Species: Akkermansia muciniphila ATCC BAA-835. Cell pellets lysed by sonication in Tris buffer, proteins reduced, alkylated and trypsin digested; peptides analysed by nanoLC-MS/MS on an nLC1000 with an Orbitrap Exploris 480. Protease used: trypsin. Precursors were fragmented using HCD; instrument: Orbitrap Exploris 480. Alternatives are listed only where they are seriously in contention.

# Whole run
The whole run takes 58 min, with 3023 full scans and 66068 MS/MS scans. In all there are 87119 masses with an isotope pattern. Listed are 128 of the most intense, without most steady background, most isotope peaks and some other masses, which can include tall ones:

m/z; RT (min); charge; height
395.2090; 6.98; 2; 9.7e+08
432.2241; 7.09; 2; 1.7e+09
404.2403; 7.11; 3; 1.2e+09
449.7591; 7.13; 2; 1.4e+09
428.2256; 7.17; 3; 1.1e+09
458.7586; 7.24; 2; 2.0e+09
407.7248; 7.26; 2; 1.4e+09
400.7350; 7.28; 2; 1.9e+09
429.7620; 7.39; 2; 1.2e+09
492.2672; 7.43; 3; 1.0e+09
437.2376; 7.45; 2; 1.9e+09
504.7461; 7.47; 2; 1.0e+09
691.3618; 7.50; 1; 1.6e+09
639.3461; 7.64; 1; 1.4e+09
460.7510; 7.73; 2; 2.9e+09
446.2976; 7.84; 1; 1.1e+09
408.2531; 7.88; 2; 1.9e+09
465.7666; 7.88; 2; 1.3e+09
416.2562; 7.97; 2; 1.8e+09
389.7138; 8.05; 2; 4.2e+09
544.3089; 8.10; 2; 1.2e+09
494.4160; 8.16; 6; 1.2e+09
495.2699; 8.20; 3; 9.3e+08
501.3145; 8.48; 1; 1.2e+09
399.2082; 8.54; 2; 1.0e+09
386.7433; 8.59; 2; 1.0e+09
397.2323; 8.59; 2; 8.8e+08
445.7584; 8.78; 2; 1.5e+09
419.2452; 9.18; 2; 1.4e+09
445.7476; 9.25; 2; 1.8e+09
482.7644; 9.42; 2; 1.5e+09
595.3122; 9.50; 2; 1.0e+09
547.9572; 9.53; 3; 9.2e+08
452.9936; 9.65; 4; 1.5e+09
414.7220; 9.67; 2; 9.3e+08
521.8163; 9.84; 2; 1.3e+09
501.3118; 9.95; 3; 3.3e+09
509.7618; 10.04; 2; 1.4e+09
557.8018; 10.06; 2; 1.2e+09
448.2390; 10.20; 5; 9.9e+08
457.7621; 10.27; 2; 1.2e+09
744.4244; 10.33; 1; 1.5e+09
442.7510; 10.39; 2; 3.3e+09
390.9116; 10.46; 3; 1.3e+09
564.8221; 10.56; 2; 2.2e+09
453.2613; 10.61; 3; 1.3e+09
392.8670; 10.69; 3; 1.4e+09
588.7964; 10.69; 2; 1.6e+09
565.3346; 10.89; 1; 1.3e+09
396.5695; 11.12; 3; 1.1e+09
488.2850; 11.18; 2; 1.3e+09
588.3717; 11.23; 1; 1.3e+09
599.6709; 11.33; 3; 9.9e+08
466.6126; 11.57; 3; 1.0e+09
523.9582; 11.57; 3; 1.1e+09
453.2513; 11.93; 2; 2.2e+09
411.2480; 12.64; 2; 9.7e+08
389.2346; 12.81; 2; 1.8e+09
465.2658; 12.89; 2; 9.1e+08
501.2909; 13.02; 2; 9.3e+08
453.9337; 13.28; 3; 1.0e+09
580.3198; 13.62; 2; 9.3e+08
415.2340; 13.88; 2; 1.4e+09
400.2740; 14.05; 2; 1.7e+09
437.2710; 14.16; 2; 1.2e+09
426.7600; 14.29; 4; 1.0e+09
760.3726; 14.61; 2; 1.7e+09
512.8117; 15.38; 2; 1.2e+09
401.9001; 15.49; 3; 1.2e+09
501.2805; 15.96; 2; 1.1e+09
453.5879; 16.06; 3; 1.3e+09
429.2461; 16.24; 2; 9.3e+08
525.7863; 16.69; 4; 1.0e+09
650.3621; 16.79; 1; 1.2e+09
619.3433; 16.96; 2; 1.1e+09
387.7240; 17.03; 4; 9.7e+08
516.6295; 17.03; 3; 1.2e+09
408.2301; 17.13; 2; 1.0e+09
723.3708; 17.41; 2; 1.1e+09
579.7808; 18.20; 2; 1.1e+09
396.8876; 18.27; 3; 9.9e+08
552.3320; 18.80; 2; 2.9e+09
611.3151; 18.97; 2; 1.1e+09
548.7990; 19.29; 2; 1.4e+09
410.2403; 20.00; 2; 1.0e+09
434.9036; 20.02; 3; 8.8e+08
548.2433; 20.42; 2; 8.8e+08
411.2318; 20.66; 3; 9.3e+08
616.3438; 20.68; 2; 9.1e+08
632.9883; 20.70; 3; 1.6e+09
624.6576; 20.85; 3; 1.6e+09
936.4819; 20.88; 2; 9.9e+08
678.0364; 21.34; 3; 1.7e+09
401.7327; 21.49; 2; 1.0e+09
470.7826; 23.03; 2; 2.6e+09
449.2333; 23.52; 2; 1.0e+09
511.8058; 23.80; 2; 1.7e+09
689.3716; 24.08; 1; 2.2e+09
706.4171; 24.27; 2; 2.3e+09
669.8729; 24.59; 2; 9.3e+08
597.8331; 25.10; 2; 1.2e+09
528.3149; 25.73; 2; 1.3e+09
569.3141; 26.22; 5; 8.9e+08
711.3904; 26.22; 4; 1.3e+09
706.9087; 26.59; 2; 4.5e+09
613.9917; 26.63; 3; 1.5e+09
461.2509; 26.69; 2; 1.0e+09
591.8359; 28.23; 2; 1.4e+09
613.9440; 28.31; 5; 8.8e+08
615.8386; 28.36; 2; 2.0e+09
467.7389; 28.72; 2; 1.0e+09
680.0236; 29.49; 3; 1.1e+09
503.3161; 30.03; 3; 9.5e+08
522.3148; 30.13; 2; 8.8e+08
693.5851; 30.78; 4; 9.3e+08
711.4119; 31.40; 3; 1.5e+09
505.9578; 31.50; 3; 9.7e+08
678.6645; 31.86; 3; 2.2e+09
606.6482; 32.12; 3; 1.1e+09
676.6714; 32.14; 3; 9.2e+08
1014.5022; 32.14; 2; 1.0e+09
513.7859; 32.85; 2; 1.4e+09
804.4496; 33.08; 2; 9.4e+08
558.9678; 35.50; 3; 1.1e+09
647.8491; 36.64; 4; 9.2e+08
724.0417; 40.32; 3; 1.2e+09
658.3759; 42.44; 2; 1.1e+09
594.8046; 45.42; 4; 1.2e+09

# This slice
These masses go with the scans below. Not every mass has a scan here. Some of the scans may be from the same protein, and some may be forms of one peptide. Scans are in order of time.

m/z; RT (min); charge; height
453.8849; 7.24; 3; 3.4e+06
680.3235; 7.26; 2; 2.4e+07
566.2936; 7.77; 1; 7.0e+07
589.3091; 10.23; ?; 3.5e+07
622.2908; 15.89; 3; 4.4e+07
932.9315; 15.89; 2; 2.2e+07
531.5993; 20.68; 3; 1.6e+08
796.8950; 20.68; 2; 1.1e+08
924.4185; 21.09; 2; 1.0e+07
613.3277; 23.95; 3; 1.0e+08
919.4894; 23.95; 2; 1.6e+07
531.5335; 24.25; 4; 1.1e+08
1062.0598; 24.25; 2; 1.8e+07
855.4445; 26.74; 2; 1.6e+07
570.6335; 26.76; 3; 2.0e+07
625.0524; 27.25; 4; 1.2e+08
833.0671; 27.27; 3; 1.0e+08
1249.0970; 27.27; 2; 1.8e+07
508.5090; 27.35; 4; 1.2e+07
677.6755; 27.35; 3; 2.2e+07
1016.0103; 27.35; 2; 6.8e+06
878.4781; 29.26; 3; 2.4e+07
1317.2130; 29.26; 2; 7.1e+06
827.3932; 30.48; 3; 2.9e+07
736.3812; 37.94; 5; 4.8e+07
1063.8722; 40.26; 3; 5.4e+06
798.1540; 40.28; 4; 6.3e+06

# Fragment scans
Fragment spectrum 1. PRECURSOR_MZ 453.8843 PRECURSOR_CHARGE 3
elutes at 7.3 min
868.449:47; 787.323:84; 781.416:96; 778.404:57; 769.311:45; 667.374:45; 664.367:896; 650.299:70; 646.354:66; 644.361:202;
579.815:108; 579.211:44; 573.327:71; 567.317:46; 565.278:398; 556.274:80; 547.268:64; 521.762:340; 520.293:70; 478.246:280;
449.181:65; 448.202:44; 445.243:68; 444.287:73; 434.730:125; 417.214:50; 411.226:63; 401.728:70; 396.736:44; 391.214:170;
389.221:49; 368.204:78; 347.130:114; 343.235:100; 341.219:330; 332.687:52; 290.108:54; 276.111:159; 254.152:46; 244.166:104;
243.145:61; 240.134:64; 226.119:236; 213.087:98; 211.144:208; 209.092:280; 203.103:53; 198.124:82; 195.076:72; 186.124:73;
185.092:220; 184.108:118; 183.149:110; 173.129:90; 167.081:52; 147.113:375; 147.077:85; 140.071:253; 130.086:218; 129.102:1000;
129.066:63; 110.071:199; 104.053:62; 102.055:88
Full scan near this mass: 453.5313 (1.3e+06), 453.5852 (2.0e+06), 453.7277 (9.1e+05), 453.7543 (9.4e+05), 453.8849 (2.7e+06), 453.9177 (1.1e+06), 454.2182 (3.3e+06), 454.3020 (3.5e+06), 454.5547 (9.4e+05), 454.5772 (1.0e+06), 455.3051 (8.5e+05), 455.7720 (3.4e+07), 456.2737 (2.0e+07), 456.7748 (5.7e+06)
What it could be: {"ETSSSSHAETPVK": "99%"}
Protein: PA14 domain-containing protein (Amuc_1246, B2URI6)
Peak annotations:
147.113,y(1)
343.235,y(3)
573.327,y(5)
644.361,y(6)
781.416,y(7)
391.214,y(7)++
868.449,y(8)
434.730,y(8)++
478.246,y(9)++
521.762,y(10)++
565.278,y(11)++
787.323,b(8)
129.102,y(1)-H2O
130.086,y(1)-NH3
556.274,y(11)-H2O++
213.087,b(2)-H2O
769.311,b(8)-H2O
102.055,a(1)
203.103,a(2)
110.071,Imm-H

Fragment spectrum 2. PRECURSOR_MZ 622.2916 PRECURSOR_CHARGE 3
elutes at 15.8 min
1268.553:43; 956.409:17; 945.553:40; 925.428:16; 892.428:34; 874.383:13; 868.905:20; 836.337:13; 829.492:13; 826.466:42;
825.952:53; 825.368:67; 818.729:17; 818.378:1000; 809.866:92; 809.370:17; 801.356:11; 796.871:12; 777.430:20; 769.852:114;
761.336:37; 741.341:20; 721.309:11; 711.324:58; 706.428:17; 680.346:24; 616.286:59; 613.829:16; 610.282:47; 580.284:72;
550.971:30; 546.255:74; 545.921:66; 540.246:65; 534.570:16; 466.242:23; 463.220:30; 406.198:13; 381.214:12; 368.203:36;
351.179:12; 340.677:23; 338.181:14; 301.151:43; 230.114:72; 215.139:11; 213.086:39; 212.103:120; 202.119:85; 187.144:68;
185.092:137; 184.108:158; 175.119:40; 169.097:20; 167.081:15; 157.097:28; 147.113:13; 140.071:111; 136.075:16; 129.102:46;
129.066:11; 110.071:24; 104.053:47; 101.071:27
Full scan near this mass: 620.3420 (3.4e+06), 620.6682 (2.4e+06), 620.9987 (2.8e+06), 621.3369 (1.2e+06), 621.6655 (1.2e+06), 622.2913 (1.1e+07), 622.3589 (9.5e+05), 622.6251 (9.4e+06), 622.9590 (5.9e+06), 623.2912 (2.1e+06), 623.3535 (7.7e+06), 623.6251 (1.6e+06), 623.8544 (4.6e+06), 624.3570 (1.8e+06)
What it could be: {"QTPGGRPTNMNMNQYR": "99%"}
Protein: PA14 domain-containing protein (Amuc_1246, B2URI6)
Peak annotations:
175.119,y(1)
338.181,y(2)
466.242,y(3)
580.284,y(4)
711.324,y(5)
825.368,y(6)
956.409,y(7)
1268.553,y(10)
741.341,y(12)++
769.852,y(13)++
818.378,y(14)++
545.921,y(14)+++
868.905,y(15)++
230.114,b(2)
761.336,y(13)-NH3++
809.370,y(14)-H2O++
809.866,y(14)-NH3++
212.103,b(2)-H2O
213.086,b(2)-NH3
892.428,b(9)-NH3
101.071,a(1)
202.119,a(2)
616.286,p-H2O+++
368.203,internal-PGGR
104.053,Imm-M
136.075,Imm-Y
546.255,y(14)+++ isotope

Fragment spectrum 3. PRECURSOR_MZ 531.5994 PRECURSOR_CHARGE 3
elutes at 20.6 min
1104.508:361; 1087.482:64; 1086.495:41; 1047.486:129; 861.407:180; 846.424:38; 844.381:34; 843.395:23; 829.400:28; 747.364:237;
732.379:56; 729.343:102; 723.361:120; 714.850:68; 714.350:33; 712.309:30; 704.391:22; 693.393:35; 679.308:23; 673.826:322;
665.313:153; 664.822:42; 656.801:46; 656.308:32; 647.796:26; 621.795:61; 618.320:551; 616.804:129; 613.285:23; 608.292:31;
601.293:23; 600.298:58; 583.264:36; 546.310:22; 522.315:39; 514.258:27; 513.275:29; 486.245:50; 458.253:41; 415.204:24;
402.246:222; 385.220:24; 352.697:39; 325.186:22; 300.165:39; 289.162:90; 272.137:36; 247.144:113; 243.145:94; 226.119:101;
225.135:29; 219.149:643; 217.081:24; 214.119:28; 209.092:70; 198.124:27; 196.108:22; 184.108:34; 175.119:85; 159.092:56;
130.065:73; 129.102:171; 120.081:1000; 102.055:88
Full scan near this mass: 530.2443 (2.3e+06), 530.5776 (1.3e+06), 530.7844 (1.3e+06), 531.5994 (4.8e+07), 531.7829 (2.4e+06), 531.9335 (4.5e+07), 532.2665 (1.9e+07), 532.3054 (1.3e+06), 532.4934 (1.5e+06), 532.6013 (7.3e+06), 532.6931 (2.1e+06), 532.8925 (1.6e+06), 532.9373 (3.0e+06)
What it could be: {"FVNKGWNESELNR": "99%"}
Protein: PA14 domain-containing protein (Amuc_1246, B2URI6)
Peak annotations:
175.119,y(1)
289.162,y(2)
402.246,y(3)
618.320,y(5)
747.364,y(6)
861.407,y(7)
1047.486,y(8)
1104.508,y(9)
616.804,y(10)++
673.826,y(11)++
723.361,y(12)++
247.144,b(2)
732.379,b(6)
846.424,b(7)
272.137,y(2)-NH3
385.220,y(3)-NH3
513.275,y(4)-H2O
514.258,y(4)-NH3
601.293,y(5)-NH3
843.395,y(7)-H2O
844.381,y(7)-NH3
1086.495,y(9)-H2O
1087.482,y(9)-NH3
608.292,y(10)-NH3++
664.822,y(11)-H2O++
665.313,y(11)-NH3++
714.350,y(12)-H2O++
714.850,y(12)-NH3++
829.400,b(7)-NH3
415.204,b(7)-NH3++
219.149,a(2)
704.391,a(6)
214.119,internal-VN
217.081,internal-ES
243.145,internal-NK
300.165,internal-NKG
486.245,internal-NKGW
102.055,Imm-E
120.081,Imm-F
159.092,Imm-W

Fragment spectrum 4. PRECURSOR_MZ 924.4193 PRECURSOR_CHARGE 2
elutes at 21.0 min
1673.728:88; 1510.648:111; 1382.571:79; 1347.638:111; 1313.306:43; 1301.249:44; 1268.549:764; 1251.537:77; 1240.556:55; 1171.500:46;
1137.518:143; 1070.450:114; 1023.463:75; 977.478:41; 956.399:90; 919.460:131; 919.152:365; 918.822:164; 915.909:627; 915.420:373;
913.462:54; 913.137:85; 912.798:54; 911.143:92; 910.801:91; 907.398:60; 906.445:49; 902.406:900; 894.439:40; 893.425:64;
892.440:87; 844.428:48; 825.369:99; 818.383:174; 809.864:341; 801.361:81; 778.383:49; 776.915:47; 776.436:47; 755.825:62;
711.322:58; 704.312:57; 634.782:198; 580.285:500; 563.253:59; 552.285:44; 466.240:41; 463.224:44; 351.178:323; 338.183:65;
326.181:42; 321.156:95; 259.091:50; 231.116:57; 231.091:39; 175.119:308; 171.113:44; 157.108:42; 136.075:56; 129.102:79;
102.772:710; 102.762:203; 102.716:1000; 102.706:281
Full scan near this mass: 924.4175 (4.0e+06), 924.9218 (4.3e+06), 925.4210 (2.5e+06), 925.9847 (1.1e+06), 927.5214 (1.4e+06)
Relative to scan 2, this peptide measures about 17.03 Da lighter. Shared peaks include that scan's y(1), y(2), y(3), y(5), y(6), y(7) and y(14)++.
What it could be: {"[Gln->pyro-Glu]-QTPGGRPTNMNMNQYR": "99%"}
Protein: PA14 domain-containing protein (Amuc_1246, B2URI6)
Peak annotations:
175.119,y(1)
338.183,y(2)
466.240,y(3)
711.322,y(5)
825.369,y(6)
956.399,y(7)
1070.450,y(8)
1171.500,y(9)
818.383,y(14)++
580.285,b(6)
778.383,b(8)
892.440,b(9)
1023.463,b(10)
1137.518,b(11)
1268.549,b(12)
634.782,b(12)++
1382.571,b(13)
1510.648,b(14)
755.825,b(14)++
1673.728,b(15)
157.108,y(1)-H2O
321.156,y(2)-NH3
704.312,y(11)-NH3++
809.864,y(14)-NH3++
563.253,b(6)-NH3
1251.537,b(12)-NH3
552.285,a(6)
1240.556,a(12)
915.420,p-H2O++
915.909,p-NH3++
136.075,Imm-Y

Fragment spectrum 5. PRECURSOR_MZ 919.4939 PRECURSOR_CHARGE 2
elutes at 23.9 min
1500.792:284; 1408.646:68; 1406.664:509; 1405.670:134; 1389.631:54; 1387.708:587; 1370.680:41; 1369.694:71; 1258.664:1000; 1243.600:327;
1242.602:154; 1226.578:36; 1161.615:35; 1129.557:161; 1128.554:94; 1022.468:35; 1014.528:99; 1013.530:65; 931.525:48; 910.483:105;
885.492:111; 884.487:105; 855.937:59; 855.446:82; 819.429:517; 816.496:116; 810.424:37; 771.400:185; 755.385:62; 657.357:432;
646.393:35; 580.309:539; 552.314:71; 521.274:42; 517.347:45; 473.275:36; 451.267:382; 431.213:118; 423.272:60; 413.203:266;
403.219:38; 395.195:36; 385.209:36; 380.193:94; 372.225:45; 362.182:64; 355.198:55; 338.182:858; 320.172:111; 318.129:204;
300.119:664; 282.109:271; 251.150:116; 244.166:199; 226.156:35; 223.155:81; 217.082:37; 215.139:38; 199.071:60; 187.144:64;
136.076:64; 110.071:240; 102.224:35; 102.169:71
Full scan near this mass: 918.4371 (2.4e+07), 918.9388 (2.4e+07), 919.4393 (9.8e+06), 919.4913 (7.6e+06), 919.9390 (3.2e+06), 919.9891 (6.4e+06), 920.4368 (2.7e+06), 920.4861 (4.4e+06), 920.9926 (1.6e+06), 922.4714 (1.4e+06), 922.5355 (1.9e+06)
What it could be: {"SLHIEPTEDAVETLRK": "90%"}
Protein: PA14 domain-containing protein (Amuc_1246, B2URI6)
Peak annotations:
517.347,y(4)
646.393,y(5)
816.496,y(7)
931.525,y(8)
1161.615,y(10)
1258.664,y(11)
1387.708,y(12)
1500.792,y(13)
819.429,y(14)++
338.182,b(3)
451.267,b(4)
580.309,b(5)
1369.694,y(12)-H2O
1370.680,y(12)-NH3
810.424,y(14)-H2O++
320.172,b(3)-H2O
423.272,a(4)
552.314,a(5)
910.483,p-H2O++
187.144,internal-TL-CO
215.139,internal-TL
223.155,internal-LH-CO
251.150,internal-LH
362.182,internal-HIE-H2O
380.193,internal-HIE
110.071,Imm-H
Likely also present: DTTIYNDELNPSTQPK, charge 2, m/z 918.44; its peaks: b(2) 217.082, y(2) 244.166, b(3) 318.129, y(3) 372.225, b(4) 431.213, y(4) 473.275, y(6) 657.357, y(7) 771.400, y(8) 884.487, y(9) 1013.530, y(10) 1128.554, y(11) 1242.602, y(12) 1405.670

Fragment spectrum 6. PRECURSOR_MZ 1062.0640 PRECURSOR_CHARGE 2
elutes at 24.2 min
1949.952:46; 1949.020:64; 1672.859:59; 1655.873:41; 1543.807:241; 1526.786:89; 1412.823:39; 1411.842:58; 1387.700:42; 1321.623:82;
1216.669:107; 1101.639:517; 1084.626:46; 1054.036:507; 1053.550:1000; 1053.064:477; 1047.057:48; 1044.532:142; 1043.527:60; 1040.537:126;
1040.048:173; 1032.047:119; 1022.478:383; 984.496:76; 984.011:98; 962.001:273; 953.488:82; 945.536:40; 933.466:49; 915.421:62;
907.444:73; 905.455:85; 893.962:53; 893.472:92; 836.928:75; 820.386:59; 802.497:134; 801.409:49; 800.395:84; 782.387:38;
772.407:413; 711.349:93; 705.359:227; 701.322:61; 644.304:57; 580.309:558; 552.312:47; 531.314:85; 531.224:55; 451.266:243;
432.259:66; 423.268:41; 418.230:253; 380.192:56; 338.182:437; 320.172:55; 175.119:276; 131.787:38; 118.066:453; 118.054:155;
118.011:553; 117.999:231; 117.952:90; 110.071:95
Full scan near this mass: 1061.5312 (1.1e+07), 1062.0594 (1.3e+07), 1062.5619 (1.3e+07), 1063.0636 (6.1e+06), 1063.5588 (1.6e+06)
Compared with scan 5, the neutral mass is about 285.14 Da heavier. The peaks in common include that scan's b(3), b(4) and b(5). Shifted by that mass: scan 5's y(4) to 802.497 (y(6) here), y(7) to 1101.639 (y(9) here), y(8) to 1216.669 (y(10) here), y(11) to 1543.807 (y(13) here), y(12) to 1672.859 (y(14) here).
What it could be: {"SLHIEPTEDAVETLRKER": "99%"}
Protein: PA14 domain-containing protein (Amuc_1246, B2URI6)
Peak annotations:
175.119,y(1)
432.259,y(3)
802.497,y(6)
1101.639,y(9)
1216.669,y(10)
1543.807,y(13)
772.407,y(13)++
1672.859,y(14)
836.928,y(14)++
893.472,y(15)++
962.001,y(16)++
338.182,b(3)
451.266,b(4)
580.309,b(5)
907.444,b(8)
1022.478,b(9)
1321.623,b(12)
1526.786,y(13)-NH3
953.488,y(16)-NH3++
320.172,b(3)-H2O
423.268,a(4)
552.312,a(5)
1053.550,p-NH3++
380.192,internal-HIE
110.071,Imm-H

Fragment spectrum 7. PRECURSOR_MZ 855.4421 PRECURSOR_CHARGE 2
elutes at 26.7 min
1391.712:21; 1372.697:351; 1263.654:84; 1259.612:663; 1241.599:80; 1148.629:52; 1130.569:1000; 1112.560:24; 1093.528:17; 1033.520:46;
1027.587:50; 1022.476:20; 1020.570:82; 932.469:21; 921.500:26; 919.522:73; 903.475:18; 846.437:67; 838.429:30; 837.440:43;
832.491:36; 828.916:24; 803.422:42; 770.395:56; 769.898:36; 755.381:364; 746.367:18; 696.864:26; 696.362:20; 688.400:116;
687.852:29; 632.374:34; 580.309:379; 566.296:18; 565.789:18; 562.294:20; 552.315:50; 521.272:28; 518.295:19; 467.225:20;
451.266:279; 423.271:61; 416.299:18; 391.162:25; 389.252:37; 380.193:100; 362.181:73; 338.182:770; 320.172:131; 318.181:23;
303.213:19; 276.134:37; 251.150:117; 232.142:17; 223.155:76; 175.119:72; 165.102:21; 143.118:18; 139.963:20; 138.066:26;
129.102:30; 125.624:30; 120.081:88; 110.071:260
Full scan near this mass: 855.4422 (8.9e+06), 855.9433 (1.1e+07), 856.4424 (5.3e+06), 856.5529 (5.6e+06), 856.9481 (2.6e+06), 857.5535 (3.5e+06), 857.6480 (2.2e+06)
Relative to scan 5, this peptide measures about 128.10 Da lighter. The peaks in common include scan 5's b(3), b(4) and b(5). Moved by the same mass: scan 5's y(4) to 389.252 (y(3) here), y(5) to 518.295 (y(4) here), y(7) to 688.400 (y(6) here), y(8) to 803.422 (y(7) here), y(10) to 1033.520 (y(9) here).
What it could be: {"SLHIEPTEDAVETLR": "99%"}
Protein: PA14 domain-containing protein (Amuc_1246, B2URI6)
Peak annotations:
175.119,y(1)
389.252,y(3)
518.295,y(4)
688.400,y(6)
803.422,y(7)
932.469,y(8)
1033.520,y(9)
1130.569,y(10)
565.789,y(10)++
1259.612,y(11)
1372.697,y(12)
755.381,y(13)++
338.182,b(3)
451.266,b(4)
580.309,b(5)
1022.476,b(9)
1112.560,y(10)-H2O
1241.599,y(11)-H2O
320.172,b(3)-H2O
562.294,b(5)-H2O
423.271,a(4)
552.315,a(5)
846.437,p-H2O++
223.155,internal-LH-CO
251.150,internal-LH
362.181,internal-HIE-H2O
380.193,internal-HIE
110.071,Imm-H
566.296,y(10)++ isotope

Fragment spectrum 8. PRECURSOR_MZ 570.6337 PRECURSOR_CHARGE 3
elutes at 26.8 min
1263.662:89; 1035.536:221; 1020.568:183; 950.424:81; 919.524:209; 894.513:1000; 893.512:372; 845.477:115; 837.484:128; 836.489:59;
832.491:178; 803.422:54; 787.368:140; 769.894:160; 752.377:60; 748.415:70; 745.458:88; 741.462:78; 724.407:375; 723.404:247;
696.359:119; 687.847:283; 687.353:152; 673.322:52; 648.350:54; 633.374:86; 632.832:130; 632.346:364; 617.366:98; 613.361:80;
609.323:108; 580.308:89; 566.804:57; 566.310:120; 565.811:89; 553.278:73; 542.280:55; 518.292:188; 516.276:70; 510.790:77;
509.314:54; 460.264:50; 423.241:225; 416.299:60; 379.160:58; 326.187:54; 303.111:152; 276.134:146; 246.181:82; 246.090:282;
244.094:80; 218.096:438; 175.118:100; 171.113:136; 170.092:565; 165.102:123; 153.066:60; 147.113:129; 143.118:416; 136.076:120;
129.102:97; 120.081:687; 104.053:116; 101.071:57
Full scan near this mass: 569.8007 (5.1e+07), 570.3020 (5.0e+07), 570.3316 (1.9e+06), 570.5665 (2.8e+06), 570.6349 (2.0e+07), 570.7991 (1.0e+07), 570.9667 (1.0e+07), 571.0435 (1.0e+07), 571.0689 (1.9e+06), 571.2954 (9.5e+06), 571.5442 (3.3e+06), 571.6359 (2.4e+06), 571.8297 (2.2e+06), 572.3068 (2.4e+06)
What it could be: {"GLFQDQTSSLSEIKR picked at isotope +1": "90%"}
Peak annotations:
175.118,y(1)
416.299,y(3)
745.458,y(6)
832.491,y(7)
919.524,y(8)
460.264,y(8)++
1020.568,y(9)
510.790,y(9)++
1263.662,y(11)
696.359,y(12)++
769.894,y(13)++
171.113,b(2)
565.811,y(10)-H2O++
566.310,y(10)-NH3++
687.353,y(12)-H2O++
687.847,y(12)-NH3++
143.118,a(2)
101.071,Imm-Q
120.081,Imm-F
Likely also present: NMGLSQYVVK, charge 2, m/z 569.80; its peaks: y(1) 147.113, b(2) 246.090, y(2) 246.181, b(3) 303.111, y(6) 723.404, y(7) 836.489, y(8) 893.512

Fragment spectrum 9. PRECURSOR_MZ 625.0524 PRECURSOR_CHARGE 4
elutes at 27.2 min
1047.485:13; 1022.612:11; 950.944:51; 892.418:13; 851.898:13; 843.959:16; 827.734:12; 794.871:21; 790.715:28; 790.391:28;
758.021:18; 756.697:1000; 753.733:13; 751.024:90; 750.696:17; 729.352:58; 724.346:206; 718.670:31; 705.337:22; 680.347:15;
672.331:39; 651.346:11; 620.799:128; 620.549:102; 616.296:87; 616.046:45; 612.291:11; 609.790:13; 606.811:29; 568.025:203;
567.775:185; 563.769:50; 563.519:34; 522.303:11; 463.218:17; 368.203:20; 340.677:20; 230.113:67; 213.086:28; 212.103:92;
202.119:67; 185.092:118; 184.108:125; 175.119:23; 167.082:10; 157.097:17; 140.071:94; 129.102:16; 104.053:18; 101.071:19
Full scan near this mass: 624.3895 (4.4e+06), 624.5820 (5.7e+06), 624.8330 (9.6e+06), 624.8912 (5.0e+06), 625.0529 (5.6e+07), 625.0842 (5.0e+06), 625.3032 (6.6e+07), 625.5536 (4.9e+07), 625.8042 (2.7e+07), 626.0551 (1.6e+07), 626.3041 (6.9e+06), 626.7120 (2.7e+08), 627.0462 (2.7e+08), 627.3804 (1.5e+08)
Against scan 2, this peptide measures about 632.33 Da heavier. The peaks in common include that scan's b(2) and y(1). Shifted by that mass, divided by the ion's charge: that scan's y(14)+++ to 756.697 (y(19)+++ here).
What it could be: {"QTPGGRPTNMNMNQYREFLSR": "99%"}
Protein: PA14 domain-containing protein (Amuc_1246, B2URI6)
Peak annotations:
175.119,y(1)
522.303,y(4)
651.346,y(5)
606.811,y(9)++
672.331,y(10)++
729.352,y(11)++
794.871,y(12)++
851.898,y(13)++
950.944,y(15)++
705.337,y(17)+++
724.346,y(18)+++
756.697,y(19)+++
567.775,y(19)++++
230.113,b(2)
212.103,b(2)-H2O
213.086,b(2)-NH3
101.071,a(1)
202.119,a(2)
620.549,p-H2O++++
620.799,p-NH3++++
368.203,internal-PGGR
104.053,Imm-M
568.025,y(19)++++ isotope

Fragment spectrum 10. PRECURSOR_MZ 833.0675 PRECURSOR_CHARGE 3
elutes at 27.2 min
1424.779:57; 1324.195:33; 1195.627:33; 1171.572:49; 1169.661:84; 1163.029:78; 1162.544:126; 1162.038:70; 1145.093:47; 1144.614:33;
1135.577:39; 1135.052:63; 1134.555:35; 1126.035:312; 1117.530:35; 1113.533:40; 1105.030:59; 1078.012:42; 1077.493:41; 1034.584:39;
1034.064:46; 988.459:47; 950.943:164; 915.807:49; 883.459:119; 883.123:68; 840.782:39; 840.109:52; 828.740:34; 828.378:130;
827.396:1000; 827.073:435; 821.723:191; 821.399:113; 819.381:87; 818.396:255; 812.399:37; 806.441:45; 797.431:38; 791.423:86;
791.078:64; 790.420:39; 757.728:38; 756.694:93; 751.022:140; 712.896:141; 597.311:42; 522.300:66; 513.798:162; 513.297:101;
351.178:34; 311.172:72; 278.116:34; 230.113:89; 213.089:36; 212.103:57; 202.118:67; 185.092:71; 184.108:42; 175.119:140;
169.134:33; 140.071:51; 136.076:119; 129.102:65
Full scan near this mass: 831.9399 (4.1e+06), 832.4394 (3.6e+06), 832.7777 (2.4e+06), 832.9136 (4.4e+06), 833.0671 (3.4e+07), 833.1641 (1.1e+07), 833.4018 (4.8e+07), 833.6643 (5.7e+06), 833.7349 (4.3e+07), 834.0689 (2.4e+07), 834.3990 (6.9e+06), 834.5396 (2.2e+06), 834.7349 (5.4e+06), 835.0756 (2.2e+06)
The same neutral mass as scan 9, in a different charge state and at about the same time. The peaks in common include scan 9's b(2), y(1), y(4), y(15)++ and y(19)+++.
What it could be: {"QTPGGRPTNMNMNQYREFLSR": "60%"}
Protein: PA14 domain-containing protein (Amuc_1246, B2URI6), if the peptide is right
Peak annotations:
175.119,y(1)
522.300,y(4)
950.943,y(15)++
756.694,y(19)+++
230.113,b(2)
597.311,b(6)
1162.038,b(20)++
790.420,y(6)-NH3
1077.493,y(18)-NH3++
1126.035,y(19)-NH3++
212.103,b(2)-H2O
213.089,b(2)-NH3
202.118,a(2)
827.396,p-NH3+++
136.076,Imm-Y
1162.544,b(20)++ isotope

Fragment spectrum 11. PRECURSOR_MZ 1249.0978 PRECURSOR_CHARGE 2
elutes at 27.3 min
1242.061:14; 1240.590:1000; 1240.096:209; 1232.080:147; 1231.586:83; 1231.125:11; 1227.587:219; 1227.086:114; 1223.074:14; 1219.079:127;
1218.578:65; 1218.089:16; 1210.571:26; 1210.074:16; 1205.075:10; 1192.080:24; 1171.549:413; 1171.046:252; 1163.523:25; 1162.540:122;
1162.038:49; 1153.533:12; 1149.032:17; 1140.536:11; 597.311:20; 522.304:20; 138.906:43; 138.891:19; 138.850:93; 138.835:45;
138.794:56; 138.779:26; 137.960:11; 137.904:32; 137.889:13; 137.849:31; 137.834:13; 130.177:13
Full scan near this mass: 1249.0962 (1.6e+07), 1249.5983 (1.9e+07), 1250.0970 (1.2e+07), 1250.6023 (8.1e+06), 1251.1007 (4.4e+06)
What it could be: {"QTPGGRPTNMNMNQYREFLSR": "60%"}
Protein: PA14 domain-containing protein (Amuc_1246, B2URI6), if the peptide is right
Peak annotations:
522.304,y(4)
597.311,b(6)
1162.038,b(20)++
1153.533,b(20)-NH3++
1240.096,p-H2O++
1240.590,p-NH3++
1162.540,b(20)++ isotope

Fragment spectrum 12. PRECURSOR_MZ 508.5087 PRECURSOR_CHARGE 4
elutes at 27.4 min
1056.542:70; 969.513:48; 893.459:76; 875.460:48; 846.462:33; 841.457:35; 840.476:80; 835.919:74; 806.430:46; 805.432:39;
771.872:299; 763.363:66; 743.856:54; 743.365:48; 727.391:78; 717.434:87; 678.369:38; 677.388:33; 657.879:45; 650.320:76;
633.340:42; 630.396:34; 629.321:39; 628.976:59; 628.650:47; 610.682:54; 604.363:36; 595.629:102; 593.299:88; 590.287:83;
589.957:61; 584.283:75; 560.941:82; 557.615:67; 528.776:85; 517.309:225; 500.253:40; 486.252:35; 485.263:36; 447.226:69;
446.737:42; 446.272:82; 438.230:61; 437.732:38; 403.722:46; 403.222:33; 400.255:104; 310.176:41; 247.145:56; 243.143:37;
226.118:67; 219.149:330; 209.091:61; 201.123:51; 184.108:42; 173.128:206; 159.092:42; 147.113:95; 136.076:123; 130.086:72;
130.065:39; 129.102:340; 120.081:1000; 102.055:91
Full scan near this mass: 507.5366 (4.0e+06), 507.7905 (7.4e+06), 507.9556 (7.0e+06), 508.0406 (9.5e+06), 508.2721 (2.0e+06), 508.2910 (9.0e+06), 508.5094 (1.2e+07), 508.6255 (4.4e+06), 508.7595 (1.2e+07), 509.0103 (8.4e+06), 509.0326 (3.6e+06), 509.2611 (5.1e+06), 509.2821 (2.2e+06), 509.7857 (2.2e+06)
Against scan 3, this peptide measures about 438.23 Da heavier. Shared peaks include scan 3's b(2). Shifted by that mass, divided by the ion's charge: that scan's y(2) to 727.391 (y(5) here), y(3) to 840.476 (y(6) here), y(5) to 1056.542 (y(8) here), y(10)++ to 835.919 (y(13)++ here).
What it could be: {"FVNKGWNESELNRFYK": "99%"}
Protein: PA14 domain-containing protein (Amuc_1246, B2URI6)
Peak annotations:
147.113,y(1)
310.176,y(2)
727.391,y(5)
840.476,y(6)
969.513,y(7)
485.263,y(7)++
1056.542,y(8)
528.776,y(8)++
593.299,y(9)++
650.320,y(10)++
743.365,y(11)++
771.872,y(12)++
835.919,y(13)++
557.615,y(13)+++
595.629,y(14)+++
628.650,y(15)+++
247.145,b(2)
628.976,b(15)+++
129.102,y(1)-H2O
130.086,y(1)-NH3
763.363,y(12)-NH3++
219.149,a(2)
102.055,Imm-E
120.081,Imm-F
136.076,Imm-Y
159.092,Imm-W
Likely also present: AHRPTLESIAASIR, charge 3, m/z 507.96; its peaks: y(4) 446.272, y(5) 517.309, y(6) 630.396, b(7) 805.432

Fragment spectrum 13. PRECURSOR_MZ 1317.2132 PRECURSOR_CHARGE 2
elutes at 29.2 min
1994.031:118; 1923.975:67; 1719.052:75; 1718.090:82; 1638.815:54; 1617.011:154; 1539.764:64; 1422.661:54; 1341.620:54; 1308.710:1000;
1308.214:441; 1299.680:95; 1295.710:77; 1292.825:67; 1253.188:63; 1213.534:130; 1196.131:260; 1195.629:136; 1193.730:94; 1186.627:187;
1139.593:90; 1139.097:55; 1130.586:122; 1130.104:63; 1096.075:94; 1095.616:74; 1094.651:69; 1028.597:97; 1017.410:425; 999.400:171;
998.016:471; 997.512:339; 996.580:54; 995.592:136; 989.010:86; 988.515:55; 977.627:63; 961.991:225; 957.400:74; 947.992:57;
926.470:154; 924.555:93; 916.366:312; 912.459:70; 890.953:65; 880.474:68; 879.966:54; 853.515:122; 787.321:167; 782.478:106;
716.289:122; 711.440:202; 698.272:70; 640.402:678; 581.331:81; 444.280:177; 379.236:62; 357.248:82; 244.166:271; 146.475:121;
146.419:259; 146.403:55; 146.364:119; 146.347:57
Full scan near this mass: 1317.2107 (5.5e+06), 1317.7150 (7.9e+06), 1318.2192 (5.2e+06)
What it could be: {"ETSSSSHAETPVKVVVAAAAAPVSLPK": "99%"}
Protein: PA14 domain-containing protein (Amuc_1246, B2URI6)
Peak annotations:
244.166,y(2)
357.248,y(3)
444.280,y(4)
640.402,y(6)
711.440,y(7)
782.478,y(8)
853.515,y(9)
924.555,y(10)
995.592,y(11)
1094.651,y(12)
1193.730,y(13)
1617.011,y(17)
1718.090,y(18)
716.289,b(7)
787.321,b(8)
916.366,b(9)
1017.410,b(10)
1213.534,b(12)
1341.620,b(13)
1539.764,b(15)
1638.815,b(16)
890.953,b(18)++
926.470,b(19)++
961.991,b(20)++
1994.031,b(21)
997.512,b(21)++
1139.097,b(24)++
1195.629,b(25)++
698.272,b(7)-H2O
999.400,b(10)-H2O
1422.661,b(14)-H2O
988.515,b(21)-H2O++
989.010,b(21)-NH3++
1130.104,b(24)-H2O++
1130.586,b(24)-NH3++
1186.627,b(25)-H2O++
1308.214,p-H2O++
1308.710,p-NH3++
998.016,b(21)++ isotope
1139.593,b(24)++ isotope
1196.131,b(25)++ isotope

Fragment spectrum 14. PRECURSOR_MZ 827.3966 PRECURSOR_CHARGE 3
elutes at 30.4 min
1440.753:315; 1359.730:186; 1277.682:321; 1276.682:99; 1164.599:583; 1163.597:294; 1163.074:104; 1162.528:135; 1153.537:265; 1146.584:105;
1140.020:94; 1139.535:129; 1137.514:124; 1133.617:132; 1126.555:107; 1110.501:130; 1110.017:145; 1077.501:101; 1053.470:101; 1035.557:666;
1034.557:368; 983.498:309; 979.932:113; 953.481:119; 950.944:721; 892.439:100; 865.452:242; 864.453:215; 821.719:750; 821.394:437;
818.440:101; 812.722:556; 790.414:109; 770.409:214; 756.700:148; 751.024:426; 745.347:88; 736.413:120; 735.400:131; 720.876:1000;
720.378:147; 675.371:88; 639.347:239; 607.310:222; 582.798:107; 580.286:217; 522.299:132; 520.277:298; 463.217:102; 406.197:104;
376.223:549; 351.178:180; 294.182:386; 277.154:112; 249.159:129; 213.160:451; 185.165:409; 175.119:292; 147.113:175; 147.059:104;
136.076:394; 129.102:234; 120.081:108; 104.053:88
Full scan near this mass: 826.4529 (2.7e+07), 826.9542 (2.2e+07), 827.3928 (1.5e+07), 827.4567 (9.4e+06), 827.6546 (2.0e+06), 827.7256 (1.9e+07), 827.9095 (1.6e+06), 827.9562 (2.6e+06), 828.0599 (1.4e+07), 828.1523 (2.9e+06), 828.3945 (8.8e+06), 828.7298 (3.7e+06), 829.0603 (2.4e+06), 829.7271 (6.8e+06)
Against scan 9, this peptide measures about 17.01 Da lighter. Recurring here: scan 9's y(1), y(4), y(15)++ and y(19)+++.
What it could be: {"[Gln->pyro-Glu]-QTPGGRPTNMNMNQYREFLSR": "90%"}
Protein: PA14 domain-containing protein (Amuc_1246, B2URI6)
Peak annotations:
175.119,y(1)
522.299,y(4)
950.944,y(15)++
756.700,y(19)+++
580.286,b(6)
892.439,b(9)
1137.514,b(11)
979.932,b(17)++
1053.470,b(18)++
1110.017,b(19)++
1153.537,b(20)++
790.414,y(6)-NH3
953.481,y(7)-NH3
1077.501,y(18)-NH3++
821.394,p-H2O+++
821.719,p-NH3+++
104.053,Imm-M
120.081,Imm-F
136.076,Imm-Y

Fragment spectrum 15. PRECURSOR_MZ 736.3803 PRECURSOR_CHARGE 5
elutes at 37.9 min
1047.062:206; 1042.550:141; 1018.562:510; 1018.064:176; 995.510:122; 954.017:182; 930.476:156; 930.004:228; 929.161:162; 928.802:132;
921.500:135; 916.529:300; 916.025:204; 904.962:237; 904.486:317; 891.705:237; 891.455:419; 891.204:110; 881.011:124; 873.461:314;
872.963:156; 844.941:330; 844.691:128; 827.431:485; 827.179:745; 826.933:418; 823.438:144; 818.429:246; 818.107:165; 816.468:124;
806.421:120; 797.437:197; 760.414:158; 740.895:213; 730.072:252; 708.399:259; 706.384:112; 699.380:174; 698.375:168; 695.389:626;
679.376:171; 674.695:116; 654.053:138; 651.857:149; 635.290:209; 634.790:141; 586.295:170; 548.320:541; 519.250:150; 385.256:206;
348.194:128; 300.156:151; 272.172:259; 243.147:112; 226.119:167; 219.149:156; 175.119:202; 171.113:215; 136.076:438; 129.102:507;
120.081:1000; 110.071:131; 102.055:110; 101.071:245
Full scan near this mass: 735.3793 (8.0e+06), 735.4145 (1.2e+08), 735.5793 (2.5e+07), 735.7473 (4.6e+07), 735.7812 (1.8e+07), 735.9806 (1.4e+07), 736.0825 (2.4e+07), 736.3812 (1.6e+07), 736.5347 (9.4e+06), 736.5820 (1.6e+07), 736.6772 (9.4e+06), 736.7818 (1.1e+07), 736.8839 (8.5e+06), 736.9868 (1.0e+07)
What it could be: {"FVNKGWNESELNRFYKAPQQLYAAQFYIPR": "60%"}
Protein: PA14 domain-containing protein (Amuc_1246, B2URI6), if the peptide is right
Peak annotations:
175.119,y(1)
272.172,y(2)
385.256,y(3)
548.320,y(4)
695.389,y(5)
348.194,y(5)++
928.802,b(23)+++
806.421,y(6)-NH3
219.149,a(2)
101.071,Imm-Q
102.055,Imm-E
120.081,Imm-F
136.076,Imm-Y

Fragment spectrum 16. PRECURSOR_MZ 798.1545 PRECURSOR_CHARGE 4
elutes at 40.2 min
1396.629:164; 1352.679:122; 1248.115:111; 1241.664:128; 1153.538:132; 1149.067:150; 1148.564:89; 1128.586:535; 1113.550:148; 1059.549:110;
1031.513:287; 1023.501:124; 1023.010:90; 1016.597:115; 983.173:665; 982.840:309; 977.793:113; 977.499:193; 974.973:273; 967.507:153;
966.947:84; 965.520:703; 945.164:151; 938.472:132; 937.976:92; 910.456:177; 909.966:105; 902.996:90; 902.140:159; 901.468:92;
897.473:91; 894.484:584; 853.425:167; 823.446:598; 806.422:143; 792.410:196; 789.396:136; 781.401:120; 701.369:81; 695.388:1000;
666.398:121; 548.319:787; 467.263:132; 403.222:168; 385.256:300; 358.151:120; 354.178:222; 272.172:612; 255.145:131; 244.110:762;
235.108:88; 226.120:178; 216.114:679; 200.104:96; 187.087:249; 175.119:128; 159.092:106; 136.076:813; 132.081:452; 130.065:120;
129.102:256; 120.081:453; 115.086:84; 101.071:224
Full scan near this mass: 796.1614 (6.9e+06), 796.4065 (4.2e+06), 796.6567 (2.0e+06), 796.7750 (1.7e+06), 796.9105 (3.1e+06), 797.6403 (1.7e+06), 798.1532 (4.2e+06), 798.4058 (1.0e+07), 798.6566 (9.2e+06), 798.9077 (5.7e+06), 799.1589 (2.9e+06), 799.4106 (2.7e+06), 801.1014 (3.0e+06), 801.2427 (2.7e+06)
What it could be: {"GWNESELNRFYKAPQQLYAAQFYIPR": "99%"}
Protein: PA14 domain-containing protein (Amuc_1246, B2URI6)
Peak annotations:
175.119,y(1)
272.172,y(2)
385.256,y(3)
548.319,y(4)
695.388,y(5)
823.446,y(6)
894.484,y(7)
965.520,y(8)
1128.586,y(9)
1241.664,y(10)
982.840,y(24)+++
244.110,b(2)
358.151,b(3)
1396.629,b(11)
974.973,b(16)++
1031.513,b(17)++
1148.564,b(19)++
1248.115,b(21)++
255.145,y(2)-NH3
806.422,y(6)-NH3
216.114,a(2)
200.104,internal-AQ
226.120,internal-PQ
235.108,internal-YA
354.178,internal-PQQ
467.263,internal-PQQL
101.071,Imm-Q
120.081,Imm-F
136.076,Imm-Y
159.092,Imm-W
983.173,y(24)+++ isotope
1149.067,b(19)++ isotope

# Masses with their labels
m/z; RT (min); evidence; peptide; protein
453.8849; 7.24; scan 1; ETSSSSHAETPVK; PA14 domain-containing protein (B2URI6)
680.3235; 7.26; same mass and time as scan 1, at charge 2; ETSSSSHAETPVK; PA14 domain-containing protein (B2URI6)
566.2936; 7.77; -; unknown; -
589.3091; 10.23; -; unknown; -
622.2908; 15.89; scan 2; QTPGGRPTNMNMNQYR; PA14 domain-containing protein (B2URI6)
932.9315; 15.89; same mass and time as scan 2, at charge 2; QTPGGRPTNMNMNQYR; PA14 domain-containing protein (B2URI6)
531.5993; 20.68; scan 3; FVNKGWNESELNR; PA14 domain-containing protein (B2URI6)
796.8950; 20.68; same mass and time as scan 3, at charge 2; FVNKGWNESELNR; PA14 domain-containing protein (B2URI6)
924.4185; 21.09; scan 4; [Gln->pyro-Glu]-QTPGGRPTNMNMNQYR; PA14 domain-containing protein (B2URI6)
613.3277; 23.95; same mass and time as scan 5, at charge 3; SLHIEPTEDAVETLRK; PA14 domain-containing protein (B2URI6)
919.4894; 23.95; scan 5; SLHIEPTEDAVETLRK; PA14 domain-containing protein (B2URI6)
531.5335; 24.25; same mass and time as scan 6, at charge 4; SLHIEPTEDAVETLRKER; PA14 domain-containing protein (B2URI6)
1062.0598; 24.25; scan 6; SLHIEPTEDAVETLRKER; PA14 domain-containing protein (B2URI6)
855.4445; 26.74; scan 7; SLHIEPTEDAVETLR; PA14 domain-containing protein (B2URI6)
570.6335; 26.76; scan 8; GLFQDQTSSLSEIKR picked at isotope +1; -
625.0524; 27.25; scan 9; QTPGGRPTNMNMNQYREFLSR; PA14 domain-containing protein (B2URI6)
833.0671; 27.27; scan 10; QTPGGRPTNMNMNQYREFLSR (uncertain); PA14 domain-containing protein (B2URI6), if the peptide is right
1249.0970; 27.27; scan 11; QTPGGRPTNMNMNQYREFLSR (uncertain); PA14 domain-containing protein (B2URI6), if the peptide is right
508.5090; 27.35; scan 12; FVNKGWNESELNRFYK; PA14 domain-containing protein (B2URI6)
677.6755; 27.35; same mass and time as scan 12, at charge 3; FVNKGWNESELNRFYK; PA14 domain-containing protein (B2URI6)
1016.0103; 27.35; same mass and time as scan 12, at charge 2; FVNKGWNESELNRFYK; PA14 domain-containing protein (B2URI6)
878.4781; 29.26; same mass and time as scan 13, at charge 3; ETSSSSHAETPVKVVVAAAAAPVSLPK; PA14 domain-containing protein (B2URI6)
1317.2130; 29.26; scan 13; ETSSSSHAETPVKVVVAAAAAPVSLPK; PA14 domain-containing protein (B2URI6)
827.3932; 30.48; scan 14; [Gln->pyro-Glu]-QTPGGRPTNMNMNQYREFLSR; PA14 domain-containing protein (B2URI6)
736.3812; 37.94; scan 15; FVNKGWNESELNRFYKAPQQLYAAQFYIPR (uncertain); PA14 domain-containing protein (B2URI6), if the peptide is right
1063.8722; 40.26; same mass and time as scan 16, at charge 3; GWNESELNRFYKAPQQLYAAQFYIPR; PA14 domain-containing protein (B2URI6)
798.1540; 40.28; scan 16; GWNESELNRFYKAPQQLYAAQFYIPR; PA14 domain-containing protein (B2URI6)

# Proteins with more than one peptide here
- Scans 1, 2, 3, 4, 5, 6, 7, 9, 12, 13, 14 and 16: 10 peptides of PA14 domain-containing protein (Amuc_1246, B2URI6). These scans cover residues 2-19, 79-105 and 159-209 of its 415 residues. Scans 10, 11 and 15 may belong here too.